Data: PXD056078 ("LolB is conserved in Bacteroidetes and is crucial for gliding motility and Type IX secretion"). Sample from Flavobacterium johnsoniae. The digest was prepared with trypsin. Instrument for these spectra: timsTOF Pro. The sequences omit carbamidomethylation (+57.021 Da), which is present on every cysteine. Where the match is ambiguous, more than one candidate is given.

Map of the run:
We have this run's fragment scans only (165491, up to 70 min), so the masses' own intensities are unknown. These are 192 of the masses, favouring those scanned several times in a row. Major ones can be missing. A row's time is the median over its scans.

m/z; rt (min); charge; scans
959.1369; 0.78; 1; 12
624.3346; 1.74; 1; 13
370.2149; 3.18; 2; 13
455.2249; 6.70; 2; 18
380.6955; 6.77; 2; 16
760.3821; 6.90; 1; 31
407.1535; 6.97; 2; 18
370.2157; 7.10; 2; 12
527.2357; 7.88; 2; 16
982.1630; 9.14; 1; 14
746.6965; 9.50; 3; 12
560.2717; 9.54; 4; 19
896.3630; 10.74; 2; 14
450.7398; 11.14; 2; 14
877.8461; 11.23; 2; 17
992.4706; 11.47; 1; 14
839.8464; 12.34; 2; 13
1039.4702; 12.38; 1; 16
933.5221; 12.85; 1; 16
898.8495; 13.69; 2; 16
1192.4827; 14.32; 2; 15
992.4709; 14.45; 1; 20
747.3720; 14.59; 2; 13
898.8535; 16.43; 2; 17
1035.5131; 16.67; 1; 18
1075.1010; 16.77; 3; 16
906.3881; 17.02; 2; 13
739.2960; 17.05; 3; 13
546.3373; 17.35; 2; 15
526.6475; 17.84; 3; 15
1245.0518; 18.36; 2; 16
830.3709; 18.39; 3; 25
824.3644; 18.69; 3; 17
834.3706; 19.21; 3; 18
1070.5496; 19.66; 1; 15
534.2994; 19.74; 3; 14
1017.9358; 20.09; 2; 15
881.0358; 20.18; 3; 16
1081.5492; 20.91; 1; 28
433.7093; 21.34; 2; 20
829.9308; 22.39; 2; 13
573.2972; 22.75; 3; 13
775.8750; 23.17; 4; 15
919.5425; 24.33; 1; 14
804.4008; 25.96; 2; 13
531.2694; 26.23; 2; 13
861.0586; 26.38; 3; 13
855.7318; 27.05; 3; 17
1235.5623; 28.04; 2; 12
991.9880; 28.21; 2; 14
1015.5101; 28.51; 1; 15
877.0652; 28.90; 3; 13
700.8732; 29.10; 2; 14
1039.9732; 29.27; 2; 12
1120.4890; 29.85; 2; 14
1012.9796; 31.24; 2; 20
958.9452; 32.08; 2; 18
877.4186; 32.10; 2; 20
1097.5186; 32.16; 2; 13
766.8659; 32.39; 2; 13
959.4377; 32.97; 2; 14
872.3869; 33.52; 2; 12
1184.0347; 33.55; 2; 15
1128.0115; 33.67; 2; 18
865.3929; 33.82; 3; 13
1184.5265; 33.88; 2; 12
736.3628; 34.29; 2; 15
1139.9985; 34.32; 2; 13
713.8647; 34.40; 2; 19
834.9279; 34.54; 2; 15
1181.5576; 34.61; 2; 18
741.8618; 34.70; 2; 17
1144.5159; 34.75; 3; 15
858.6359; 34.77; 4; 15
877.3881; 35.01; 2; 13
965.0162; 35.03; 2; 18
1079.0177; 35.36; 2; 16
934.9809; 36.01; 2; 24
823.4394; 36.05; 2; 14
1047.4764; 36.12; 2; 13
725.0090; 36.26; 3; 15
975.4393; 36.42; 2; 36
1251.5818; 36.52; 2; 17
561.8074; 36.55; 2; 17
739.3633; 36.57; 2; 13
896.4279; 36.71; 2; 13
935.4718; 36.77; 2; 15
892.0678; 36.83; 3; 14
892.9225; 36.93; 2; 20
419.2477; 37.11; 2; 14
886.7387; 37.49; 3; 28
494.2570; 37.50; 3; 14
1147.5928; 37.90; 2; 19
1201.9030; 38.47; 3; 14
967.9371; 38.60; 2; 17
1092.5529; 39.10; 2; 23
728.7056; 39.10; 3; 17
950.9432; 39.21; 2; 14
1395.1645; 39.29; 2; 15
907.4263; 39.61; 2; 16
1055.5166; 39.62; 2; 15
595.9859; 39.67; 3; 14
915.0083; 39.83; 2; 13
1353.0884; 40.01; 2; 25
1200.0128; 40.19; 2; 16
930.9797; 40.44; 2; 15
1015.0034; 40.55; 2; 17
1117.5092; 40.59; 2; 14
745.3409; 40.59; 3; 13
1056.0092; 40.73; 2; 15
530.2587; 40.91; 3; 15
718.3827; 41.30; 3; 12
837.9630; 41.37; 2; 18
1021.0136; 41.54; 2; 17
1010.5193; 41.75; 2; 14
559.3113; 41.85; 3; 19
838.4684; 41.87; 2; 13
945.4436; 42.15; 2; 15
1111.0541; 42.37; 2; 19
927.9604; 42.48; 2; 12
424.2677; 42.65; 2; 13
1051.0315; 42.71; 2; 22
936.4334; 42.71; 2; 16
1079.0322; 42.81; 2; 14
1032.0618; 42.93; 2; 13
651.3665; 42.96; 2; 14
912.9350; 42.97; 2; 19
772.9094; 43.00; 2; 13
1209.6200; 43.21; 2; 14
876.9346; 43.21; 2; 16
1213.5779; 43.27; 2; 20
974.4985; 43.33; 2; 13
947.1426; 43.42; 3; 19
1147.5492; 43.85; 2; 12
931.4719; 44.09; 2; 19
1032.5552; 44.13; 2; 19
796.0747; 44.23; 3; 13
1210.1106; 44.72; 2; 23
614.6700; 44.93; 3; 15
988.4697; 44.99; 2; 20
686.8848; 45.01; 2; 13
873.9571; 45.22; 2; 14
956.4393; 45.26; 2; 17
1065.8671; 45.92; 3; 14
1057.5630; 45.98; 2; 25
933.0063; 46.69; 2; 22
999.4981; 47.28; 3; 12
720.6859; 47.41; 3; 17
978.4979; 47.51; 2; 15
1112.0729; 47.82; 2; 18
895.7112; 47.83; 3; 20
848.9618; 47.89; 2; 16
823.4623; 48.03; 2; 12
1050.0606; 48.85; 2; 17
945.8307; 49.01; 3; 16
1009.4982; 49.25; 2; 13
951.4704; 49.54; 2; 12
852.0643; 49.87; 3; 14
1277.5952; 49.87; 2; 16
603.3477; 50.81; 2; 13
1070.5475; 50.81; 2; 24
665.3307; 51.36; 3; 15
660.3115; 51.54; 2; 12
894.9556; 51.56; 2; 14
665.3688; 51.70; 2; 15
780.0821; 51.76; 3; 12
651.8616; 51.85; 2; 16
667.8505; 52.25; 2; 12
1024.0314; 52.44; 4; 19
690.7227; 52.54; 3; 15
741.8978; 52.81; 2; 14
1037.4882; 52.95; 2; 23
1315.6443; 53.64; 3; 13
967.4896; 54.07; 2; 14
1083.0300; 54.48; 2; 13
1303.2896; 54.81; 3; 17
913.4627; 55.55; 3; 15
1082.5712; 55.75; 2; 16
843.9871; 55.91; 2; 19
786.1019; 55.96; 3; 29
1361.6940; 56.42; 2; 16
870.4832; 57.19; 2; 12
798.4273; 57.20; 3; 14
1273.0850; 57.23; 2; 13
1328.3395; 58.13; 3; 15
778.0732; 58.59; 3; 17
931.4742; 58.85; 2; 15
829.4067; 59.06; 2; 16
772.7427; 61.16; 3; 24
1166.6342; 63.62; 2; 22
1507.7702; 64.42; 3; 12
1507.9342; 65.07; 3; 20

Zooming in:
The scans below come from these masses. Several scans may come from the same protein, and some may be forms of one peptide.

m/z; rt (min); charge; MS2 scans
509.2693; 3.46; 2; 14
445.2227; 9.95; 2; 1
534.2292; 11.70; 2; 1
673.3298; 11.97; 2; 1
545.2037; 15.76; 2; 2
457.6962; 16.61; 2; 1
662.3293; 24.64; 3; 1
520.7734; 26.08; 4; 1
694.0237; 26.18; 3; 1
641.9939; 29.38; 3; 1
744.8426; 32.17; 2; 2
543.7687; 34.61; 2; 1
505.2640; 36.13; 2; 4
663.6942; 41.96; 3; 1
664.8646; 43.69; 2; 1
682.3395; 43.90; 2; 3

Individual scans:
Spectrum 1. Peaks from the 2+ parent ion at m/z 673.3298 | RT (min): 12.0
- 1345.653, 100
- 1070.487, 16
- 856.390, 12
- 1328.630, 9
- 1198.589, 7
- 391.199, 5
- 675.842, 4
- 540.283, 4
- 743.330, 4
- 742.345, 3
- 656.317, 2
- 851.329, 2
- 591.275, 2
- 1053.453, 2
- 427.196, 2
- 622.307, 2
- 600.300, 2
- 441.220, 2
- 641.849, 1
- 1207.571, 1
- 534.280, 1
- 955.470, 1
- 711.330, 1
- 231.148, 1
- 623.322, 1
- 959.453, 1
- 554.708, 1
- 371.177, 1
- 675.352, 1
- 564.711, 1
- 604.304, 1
Assignments: y3 441.220, y4 540.283, y6 742.345, y7 856.390, y8 955.470, y9 1070.487, y10 1198.589, b3 391.199, b5 604.304, y9-NH3 1053.453, y10-NH3^2 591.275, prec 1345.653
Peptide call: FKDVNSDVEHR
Probability: 99%
From: Uncharacterized protein (SAMN05444388_109114, A0A1M5S4H9)

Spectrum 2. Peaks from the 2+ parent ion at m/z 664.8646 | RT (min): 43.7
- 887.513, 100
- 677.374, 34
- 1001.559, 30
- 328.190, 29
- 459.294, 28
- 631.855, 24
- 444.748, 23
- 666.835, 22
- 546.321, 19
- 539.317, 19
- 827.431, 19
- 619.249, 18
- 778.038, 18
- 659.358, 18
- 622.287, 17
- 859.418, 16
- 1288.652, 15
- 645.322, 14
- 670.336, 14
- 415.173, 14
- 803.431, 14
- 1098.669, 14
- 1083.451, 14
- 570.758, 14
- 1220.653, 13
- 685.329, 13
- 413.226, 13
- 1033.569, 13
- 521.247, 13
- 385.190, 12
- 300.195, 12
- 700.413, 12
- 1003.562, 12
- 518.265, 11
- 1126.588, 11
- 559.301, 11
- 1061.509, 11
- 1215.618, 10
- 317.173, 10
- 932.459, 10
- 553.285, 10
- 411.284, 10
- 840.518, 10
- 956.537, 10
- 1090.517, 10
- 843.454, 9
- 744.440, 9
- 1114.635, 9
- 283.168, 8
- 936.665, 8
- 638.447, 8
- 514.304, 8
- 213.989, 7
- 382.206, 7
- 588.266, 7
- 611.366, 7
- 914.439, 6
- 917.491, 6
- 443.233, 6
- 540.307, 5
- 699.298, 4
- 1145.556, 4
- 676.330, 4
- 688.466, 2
Assignments: y4 459.294, y5 546.321, y6 677.374, y8 887.513, y9 1001.559, y10 1114.635, b3 328.190, y6-H2O 659.358, a3 300.195
Peptide call: DVINPIMSLQAK
Probability: 50%
Next best: DVINPIMSIQAK (50%)
From: Alkaline phosphatase family protein (BKM63_10160, A0A1J7BTH6)

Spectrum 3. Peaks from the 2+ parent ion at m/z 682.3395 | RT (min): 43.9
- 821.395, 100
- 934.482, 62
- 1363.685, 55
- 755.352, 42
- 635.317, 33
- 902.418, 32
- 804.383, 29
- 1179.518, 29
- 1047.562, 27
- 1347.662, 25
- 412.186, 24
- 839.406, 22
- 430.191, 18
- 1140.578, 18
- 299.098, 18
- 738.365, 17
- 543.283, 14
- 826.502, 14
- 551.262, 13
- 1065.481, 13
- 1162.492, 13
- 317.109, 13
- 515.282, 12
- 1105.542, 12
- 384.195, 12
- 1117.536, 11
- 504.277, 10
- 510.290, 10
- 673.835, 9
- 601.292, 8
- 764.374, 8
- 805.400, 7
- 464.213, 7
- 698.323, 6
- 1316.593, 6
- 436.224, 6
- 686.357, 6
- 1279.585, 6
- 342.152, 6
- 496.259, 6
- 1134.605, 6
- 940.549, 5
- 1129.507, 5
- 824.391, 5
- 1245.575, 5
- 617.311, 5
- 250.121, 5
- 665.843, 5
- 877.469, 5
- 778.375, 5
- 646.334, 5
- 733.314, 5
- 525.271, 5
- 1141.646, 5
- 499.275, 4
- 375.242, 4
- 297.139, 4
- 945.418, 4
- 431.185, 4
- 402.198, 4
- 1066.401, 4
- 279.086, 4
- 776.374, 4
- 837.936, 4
Assignments: y4 504.277, y5 635.317, y6 821.395, y7 934.482, y8 1047.562, y9 1134.605, b4 317.109, b5 430.191, b6 543.283, y5-H2O 617.311, y6-H2O^2 402.198, y8-H2O^2 515.282, b4-H2O 299.098, b5-H2O 412.186, b6-H2O 525.271
Peptide call: DGGSIIWMETVR
Probability: 99%
From: Lipoyl synthase (lipA, A5FNF9)

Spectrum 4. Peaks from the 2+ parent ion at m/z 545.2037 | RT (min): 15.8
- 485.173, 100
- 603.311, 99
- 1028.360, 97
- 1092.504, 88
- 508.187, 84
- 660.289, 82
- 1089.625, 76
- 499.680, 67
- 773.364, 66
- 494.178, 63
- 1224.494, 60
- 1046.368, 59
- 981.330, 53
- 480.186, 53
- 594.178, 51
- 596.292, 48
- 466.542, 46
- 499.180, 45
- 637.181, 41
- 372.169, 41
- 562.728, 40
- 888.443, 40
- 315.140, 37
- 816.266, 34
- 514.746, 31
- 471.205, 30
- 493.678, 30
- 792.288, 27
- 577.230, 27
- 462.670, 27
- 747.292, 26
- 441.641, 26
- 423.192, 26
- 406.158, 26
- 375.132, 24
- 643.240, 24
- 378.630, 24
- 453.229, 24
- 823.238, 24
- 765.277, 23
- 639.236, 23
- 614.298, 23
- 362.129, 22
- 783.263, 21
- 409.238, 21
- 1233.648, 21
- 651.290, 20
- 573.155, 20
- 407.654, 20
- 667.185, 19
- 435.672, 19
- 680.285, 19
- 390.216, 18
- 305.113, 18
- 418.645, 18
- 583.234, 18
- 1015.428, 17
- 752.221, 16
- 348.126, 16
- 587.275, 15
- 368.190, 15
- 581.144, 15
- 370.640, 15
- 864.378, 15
Assignments: -
Peptide call: unassigned

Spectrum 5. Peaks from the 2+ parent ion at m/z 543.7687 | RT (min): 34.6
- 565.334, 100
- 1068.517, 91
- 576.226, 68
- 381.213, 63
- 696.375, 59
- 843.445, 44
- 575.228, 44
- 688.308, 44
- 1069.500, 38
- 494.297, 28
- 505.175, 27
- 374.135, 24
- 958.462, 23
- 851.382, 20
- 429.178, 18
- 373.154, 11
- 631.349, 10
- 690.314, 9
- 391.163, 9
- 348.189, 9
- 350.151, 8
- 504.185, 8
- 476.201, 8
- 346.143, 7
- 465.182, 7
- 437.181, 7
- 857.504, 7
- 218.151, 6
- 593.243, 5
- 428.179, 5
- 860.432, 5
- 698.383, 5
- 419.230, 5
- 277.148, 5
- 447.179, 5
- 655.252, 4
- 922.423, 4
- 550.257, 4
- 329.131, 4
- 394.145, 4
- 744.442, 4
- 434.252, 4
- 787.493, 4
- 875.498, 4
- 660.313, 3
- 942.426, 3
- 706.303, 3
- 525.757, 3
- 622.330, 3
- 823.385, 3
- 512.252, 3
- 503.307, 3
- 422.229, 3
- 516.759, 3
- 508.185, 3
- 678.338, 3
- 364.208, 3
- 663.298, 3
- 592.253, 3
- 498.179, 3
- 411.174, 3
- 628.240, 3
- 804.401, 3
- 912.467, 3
Assignments: y2 218.151, y3 381.213, y4 494.297, y5 565.334, y6 696.375, y7 843.445, y7^2 422.229, y8 958.462, b3 391.163, b5 593.243, b3-H2O 373.154, b3-NH3 374.135, b4-H2O 504.185, b4-NH3 505.175, b5-H2O 575.228, b6-H2O 688.308, b7-H2O 851.382, b8-H2O 922.423, int FMA 350.151, int DFM 394.145, int AIYA 419.230, int DFMA 465.182
Peptide call: QDFMAIYAK
Probability: 99%
From: YhhN-like protein (BKM63_14905, A0A1J7BQK9)

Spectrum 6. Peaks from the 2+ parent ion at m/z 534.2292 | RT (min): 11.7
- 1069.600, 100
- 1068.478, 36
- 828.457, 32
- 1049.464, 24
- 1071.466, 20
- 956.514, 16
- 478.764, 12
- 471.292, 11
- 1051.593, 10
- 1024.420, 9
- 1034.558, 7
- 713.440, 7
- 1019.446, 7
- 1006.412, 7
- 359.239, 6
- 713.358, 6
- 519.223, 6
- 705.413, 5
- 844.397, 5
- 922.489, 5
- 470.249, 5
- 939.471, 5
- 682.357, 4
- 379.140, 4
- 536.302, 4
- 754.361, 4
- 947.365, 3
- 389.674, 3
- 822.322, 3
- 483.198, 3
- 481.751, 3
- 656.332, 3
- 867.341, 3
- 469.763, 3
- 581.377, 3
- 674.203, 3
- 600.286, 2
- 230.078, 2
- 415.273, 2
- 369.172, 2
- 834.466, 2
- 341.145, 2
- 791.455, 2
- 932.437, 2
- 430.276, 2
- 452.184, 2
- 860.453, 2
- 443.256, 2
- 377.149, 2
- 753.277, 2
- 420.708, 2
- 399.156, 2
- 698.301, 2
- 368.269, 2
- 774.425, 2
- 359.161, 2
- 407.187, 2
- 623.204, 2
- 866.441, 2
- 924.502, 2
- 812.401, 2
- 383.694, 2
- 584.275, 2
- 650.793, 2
Assignments: -
Peptide call: no reliable match

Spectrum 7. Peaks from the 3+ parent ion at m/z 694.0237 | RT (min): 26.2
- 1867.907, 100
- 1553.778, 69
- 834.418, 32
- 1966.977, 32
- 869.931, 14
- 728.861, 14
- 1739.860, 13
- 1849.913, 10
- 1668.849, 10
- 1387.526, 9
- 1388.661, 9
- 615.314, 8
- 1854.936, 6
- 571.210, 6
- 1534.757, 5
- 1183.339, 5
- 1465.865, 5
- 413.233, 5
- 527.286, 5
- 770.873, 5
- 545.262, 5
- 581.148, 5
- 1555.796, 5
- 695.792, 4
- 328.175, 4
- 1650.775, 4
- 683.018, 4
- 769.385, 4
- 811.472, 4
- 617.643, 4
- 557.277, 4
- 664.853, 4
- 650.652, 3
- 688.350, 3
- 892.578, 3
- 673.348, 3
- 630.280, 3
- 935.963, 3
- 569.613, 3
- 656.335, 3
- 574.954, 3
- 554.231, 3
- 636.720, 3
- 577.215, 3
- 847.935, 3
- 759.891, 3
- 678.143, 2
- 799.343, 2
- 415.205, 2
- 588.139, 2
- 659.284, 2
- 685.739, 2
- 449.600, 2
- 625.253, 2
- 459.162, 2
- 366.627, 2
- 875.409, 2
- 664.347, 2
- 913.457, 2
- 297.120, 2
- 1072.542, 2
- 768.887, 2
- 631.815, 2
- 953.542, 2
Assignments: y11^2 664.347, y12^2 728.861, y13 1553.778, y14^2 834.418, y15^2 869.931, y16 1867.907, y17 1966.977, b4 413.233, b5 527.286, b15 1650.775, y13-NH3^2 768.887, y16-H2O 1849.913, prec-NH3^3 688.350
Peptide call: IVEANPEVVSHNMETVRR
Probability: 90%
From: Lipoyl synthase (lipA, A5FNF9)

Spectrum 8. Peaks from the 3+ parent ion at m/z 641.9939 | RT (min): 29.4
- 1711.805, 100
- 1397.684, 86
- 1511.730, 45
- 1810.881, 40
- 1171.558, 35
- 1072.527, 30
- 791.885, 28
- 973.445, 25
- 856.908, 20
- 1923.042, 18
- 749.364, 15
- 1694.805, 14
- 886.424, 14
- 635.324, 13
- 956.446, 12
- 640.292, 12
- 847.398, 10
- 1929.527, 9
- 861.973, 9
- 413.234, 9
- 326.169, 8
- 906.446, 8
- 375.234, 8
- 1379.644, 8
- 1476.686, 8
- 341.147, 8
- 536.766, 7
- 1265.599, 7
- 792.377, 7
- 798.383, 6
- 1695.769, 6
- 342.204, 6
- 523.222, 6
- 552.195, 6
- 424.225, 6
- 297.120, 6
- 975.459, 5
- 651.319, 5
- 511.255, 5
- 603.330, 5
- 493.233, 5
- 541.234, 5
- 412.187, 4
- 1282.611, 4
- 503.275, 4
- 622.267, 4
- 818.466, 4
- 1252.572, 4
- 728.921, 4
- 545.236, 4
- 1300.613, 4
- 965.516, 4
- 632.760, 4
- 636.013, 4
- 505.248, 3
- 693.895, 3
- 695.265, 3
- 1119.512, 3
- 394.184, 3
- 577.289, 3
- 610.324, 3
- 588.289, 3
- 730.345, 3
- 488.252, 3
Against scan 7, this peptide measures about 156.09 Da lighter. Recurring here: that scan's b4. Shifted by that mass, divided by the ion's charge: that scan's y13 to 1397.684 (y12 here), y15^2 to 791.885 (y14^2 here), y16 to 1711.805 (y15 here), y17 to 1810.881 (y16 here).
Assignments: y3 375.234, y5 635.324, y6 749.364, y7 886.424, y8 973.445, y9 1072.527, y9^2 536.766, y11 1300.613, y12 1397.684, y13 1511.730, y14^2 791.885, y15 1711.805, y16 1810.881, b3 342.204, b4 413.234, y10-H2O^2 577.289, y11-H2O 1282.611, y15-NH3 1694.805, y15-H2O^2 847.398, int PEV 326.169, int NPE 341.147
Peptide call: IVEANPEVVSHNMETVR
Probability: 99%
From: Lipoyl synthase (lipA, A5FNF9)

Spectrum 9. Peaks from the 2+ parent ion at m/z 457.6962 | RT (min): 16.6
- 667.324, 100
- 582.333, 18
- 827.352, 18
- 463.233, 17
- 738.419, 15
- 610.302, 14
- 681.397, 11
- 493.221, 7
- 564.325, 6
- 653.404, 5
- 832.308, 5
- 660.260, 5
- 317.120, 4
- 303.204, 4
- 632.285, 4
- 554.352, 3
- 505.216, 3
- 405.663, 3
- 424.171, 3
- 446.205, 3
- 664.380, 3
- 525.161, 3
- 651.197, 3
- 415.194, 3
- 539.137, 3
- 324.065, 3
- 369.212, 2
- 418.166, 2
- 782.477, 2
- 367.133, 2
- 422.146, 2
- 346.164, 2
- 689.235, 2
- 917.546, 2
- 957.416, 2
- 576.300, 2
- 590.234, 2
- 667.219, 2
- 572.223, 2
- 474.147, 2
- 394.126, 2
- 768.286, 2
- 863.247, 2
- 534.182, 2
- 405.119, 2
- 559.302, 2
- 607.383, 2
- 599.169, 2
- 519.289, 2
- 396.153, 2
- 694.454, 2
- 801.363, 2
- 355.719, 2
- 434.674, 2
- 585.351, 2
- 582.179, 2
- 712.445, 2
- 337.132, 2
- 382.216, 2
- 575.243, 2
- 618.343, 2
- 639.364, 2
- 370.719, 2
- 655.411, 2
Assignments: y3 303.204, y4 463.233, y5 610.302, y6 667.324, y7 827.352, b7 768.286, y4-NH3 446.205, y7-NH3^2 405.663, b6-H2O 651.197, int CGFC 525.161
Peptide call: SCGFCGVK
Probability: 99%
From: Lipoyl synthase (lipA, A5FNF9)

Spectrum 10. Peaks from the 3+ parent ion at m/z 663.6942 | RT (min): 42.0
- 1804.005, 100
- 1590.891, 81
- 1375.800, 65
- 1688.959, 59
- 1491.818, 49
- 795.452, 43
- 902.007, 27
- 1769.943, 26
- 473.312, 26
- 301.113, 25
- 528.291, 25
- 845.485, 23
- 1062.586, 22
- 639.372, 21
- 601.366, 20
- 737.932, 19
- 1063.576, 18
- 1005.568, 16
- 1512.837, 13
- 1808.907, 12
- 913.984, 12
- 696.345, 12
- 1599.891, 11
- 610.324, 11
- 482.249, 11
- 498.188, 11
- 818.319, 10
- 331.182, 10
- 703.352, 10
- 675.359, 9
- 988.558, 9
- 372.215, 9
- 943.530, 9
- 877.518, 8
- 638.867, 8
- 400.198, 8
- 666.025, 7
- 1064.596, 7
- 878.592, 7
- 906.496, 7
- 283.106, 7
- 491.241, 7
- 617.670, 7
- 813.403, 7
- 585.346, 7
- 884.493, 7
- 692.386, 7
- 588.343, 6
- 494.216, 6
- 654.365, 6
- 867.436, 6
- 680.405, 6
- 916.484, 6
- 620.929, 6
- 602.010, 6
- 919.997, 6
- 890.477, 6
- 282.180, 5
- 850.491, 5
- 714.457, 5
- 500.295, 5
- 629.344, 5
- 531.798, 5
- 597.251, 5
Assignments: y4 473.312, y5 601.366, y6 714.457, y7 877.518, y8 1005.568, y9 1062.586, y9^2 531.798, y10^2 588.343, y11^2 638.867, y12 1375.800, y13^2 737.932, y14^2 795.452, y15 1688.959, y16^2 902.007, b3 301.113, y8-NH3 988.558, b3-H2O 283.106, b5-NH3 498.188, b6-NH3 597.251
Peptide call: DANVDVVTIGQYLQPTKK
Probability: 99%
From: Lipoyl synthase (lipA, A5FNF9)

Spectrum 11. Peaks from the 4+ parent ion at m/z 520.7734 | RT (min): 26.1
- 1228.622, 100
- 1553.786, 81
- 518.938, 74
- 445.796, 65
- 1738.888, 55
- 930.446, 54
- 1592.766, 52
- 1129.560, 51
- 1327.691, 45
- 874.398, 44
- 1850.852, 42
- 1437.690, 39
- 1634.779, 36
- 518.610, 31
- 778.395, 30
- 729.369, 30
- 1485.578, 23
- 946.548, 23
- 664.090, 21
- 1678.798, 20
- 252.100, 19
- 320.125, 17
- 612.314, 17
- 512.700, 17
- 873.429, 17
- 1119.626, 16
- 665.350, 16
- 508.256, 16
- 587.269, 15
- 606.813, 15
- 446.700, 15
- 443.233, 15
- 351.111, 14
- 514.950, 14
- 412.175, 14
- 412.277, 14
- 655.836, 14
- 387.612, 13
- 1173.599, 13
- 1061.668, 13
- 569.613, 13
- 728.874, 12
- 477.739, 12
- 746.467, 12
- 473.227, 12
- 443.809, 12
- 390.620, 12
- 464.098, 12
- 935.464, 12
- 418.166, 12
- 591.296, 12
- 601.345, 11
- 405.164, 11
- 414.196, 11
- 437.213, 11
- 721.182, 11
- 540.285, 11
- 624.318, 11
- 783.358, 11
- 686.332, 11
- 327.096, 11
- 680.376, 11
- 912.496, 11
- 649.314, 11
Against scan 8, this peptide measures about 156.10 Da heavier. Shifted by that mass: scan 8's y8 to 1129.560 (y9 here), y9 to 1228.622 (y10 here), y12 to 1553.786 (y13 here).
Assignments: y9 1129.560, y10 1228.622, y11 1327.691, y11^3 443.233, y12^2 728.874, y13 1553.786, y13^3 518.610, y15 1738.888, y3-H2O 412.277, y11-NH3^2 655.836
Peptide call: IVEANPEVVSHNMETVRR
Probability: 90%
From: Lipoyl synthase (lipA, A5FNF9)

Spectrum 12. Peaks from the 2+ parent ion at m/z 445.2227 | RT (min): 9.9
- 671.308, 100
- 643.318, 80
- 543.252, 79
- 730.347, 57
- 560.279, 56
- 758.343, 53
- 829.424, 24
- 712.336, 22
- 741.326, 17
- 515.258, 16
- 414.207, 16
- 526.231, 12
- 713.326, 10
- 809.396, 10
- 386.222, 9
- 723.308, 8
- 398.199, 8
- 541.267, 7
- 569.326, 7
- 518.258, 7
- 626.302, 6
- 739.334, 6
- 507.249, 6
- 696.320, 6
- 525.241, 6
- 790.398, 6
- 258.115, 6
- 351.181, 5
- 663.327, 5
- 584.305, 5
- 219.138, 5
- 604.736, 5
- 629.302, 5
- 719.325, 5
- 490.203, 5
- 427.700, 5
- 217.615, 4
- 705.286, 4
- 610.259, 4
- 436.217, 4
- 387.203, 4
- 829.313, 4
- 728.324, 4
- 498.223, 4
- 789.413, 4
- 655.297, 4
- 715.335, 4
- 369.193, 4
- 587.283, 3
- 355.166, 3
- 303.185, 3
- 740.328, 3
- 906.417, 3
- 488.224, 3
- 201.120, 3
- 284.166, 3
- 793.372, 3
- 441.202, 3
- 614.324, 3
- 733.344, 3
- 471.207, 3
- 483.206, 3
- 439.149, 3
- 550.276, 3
Assignments: y2 219.138, y6 733.344, b3 414.207, b4 543.252, b5 671.308, b6 758.343, y2-H2O 201.120, y6-H2O 715.335, b4-H2O 525.241, b4-NH3 526.231, b6-H2O 740.328, b6-NH3 741.326, a3 386.222, a4 515.258, a5 643.318, a6 730.347, prec-H2O^2 436.217
Peptide call: RQEEQSI
Probability: 98%
From: Uncharacterized protein (SAMN05444388_102342, A0A1M6X823)

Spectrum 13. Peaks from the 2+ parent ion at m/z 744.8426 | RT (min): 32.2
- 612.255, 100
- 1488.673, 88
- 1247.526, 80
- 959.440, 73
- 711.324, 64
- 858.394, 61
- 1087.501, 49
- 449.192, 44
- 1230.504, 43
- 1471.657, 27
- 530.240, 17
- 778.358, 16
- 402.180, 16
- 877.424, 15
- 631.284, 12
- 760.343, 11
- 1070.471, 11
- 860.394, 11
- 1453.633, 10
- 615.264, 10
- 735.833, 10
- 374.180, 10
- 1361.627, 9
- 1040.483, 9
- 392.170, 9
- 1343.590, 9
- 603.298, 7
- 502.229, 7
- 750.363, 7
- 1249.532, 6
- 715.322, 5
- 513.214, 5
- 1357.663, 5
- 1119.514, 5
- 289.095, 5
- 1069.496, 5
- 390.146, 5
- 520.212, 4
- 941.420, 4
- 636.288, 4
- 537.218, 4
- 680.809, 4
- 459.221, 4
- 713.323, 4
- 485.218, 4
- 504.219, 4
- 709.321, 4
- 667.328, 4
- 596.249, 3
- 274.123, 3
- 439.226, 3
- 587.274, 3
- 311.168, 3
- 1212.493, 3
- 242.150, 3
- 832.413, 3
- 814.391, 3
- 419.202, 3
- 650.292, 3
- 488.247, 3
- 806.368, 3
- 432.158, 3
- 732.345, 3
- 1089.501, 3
Assignments: -
Peptide call: unassigned

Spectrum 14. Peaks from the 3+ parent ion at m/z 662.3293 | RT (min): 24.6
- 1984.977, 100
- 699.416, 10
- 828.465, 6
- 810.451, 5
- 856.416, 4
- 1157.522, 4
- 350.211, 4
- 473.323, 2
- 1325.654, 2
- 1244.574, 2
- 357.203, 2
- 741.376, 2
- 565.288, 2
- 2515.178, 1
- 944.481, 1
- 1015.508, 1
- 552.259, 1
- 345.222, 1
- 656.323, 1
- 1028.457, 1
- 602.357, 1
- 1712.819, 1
Assignments: y3 345.222, y4 473.323, y5 602.357, y6 699.416, y6^2 350.211, y7 828.465, y9^2 565.288, y10 1244.574, b7 741.376, b8 856.416, b10 1157.522, y7-H2O 810.451, y11-H2O 1325.654, prec-H2O^3 656.323, prec 1984.977
Peptide call: TGRPETVDWDEPEKVAR
Probability: 90%
From: Lipoyl synthase (lipA, A5FNF9)

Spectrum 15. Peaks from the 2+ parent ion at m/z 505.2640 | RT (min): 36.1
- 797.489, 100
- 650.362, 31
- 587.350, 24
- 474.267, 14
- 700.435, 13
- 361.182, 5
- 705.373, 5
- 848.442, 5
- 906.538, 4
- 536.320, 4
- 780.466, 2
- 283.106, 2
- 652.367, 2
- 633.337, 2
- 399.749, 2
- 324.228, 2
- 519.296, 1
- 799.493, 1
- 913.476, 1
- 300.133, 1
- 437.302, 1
Assignments: -
Peptide call: unassigned
Part of the spectrum fits: NVPLILGER [z=2] - y3 361.182, y4 474.267, y5 587.350, y6 700.435, y7 797.489

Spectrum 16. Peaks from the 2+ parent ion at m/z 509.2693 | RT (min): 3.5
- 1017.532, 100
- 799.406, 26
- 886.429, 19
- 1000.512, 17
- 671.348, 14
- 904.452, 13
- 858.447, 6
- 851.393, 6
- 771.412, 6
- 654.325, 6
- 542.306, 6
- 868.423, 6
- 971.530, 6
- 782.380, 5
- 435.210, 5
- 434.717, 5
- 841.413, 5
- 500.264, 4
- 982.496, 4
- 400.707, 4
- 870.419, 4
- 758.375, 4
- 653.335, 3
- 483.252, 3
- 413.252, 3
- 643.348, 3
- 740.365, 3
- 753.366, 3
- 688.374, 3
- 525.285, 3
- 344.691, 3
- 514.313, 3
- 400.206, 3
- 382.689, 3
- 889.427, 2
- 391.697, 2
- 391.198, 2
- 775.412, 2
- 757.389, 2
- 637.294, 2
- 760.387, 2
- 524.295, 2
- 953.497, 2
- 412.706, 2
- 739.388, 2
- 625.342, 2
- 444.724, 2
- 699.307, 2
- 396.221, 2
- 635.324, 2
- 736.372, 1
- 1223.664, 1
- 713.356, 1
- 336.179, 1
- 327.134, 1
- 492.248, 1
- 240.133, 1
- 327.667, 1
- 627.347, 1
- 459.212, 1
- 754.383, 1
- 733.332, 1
Against scan 12, this peptide measures about 128.09 Da heavier. The peaks in common include that scan's y6. Shifted by that mass: that scan's b3 to 542.306 (b4 here), b4 to 671.348 (b5 here), b5 to 799.406 (b6 here), b6 to 886.429 (b7 here).
Assignments: y6 733.332, y7 889.427, b4 542.306, b5 671.348, b5^2 336.179, b6 799.406, b6^2 400.206, b7 886.429, y4-NH3 459.212, b4-H2O 524.295, b4-NH3 525.285, b5-H2O 653.335, b5-NH3 654.325, b5-NH3^2 327.667, b6-NH3 782.380, b6-H2O^2 391.198, b6-NH3^2 391.697, b7-H2O 868.423, b7-H2O^2 434.717, b7-NH3^2 435.210, a4 514.313, a5 643.348, a6 771.412, a7 858.447, prec-H2O^2 500.264, prec 1017.532
Peptide call: KRQEEQSI
Probability: 99%
From: Uncharacterized protein (SAMN05444388_102342, A0A1M6X823)

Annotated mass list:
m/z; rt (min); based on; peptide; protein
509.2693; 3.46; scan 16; KRQEEQSI; Uncharacterized protein (A0A1M6X823)
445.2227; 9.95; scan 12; RQEEQSI; Uncharacterized protein (A0A1M6X823)
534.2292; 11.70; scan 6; unassigned; -
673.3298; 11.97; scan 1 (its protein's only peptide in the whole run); FKDVNSDVEHR; Uncharacterized protein (A0A1M5S4H9) (rests on one peptide)
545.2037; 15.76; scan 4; unassigned; -
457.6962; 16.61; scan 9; SCGFCGVK; lipA
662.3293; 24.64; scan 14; TGRPETVDWDEPEKVAR; lipA
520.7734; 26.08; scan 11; IVEANPEVVSHNMETVRR; lipA
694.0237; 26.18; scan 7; IVEANPEVVSHNMETVRR; lipA
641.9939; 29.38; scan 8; IVEANPEVVSHNMETVR; lipA
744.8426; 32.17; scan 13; unassigned; -
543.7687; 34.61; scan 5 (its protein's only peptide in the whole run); QDFMAIYAK; YhhN-like protein (A0A1J7BQK9) (rests on one peptide)
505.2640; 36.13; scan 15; unassigned; -
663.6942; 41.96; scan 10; DANVDVVTIGQYLQPTKK; lipA
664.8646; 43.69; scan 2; DVINPIMSLQAK (I or L uncertain); Alkaline phosphatase family protein (A0A1J7BTH6)
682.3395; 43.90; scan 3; DGGSIIWMETVR; lipA

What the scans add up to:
- Scans 3, 7, 8, 9, 10, 11 and 14: 6 peptides of Lipoyl synthase (lipA, A5FNF9). These scans cover residues 71-95, 117-128, 156-173 and 226-243 of its 288 residues.
- Scans 12 and 16: 2 peptides of Uncharacterized protein (SAMN05444388_102342, A0A1M6X823). These scans cover residues 50-57 of its 57 residues.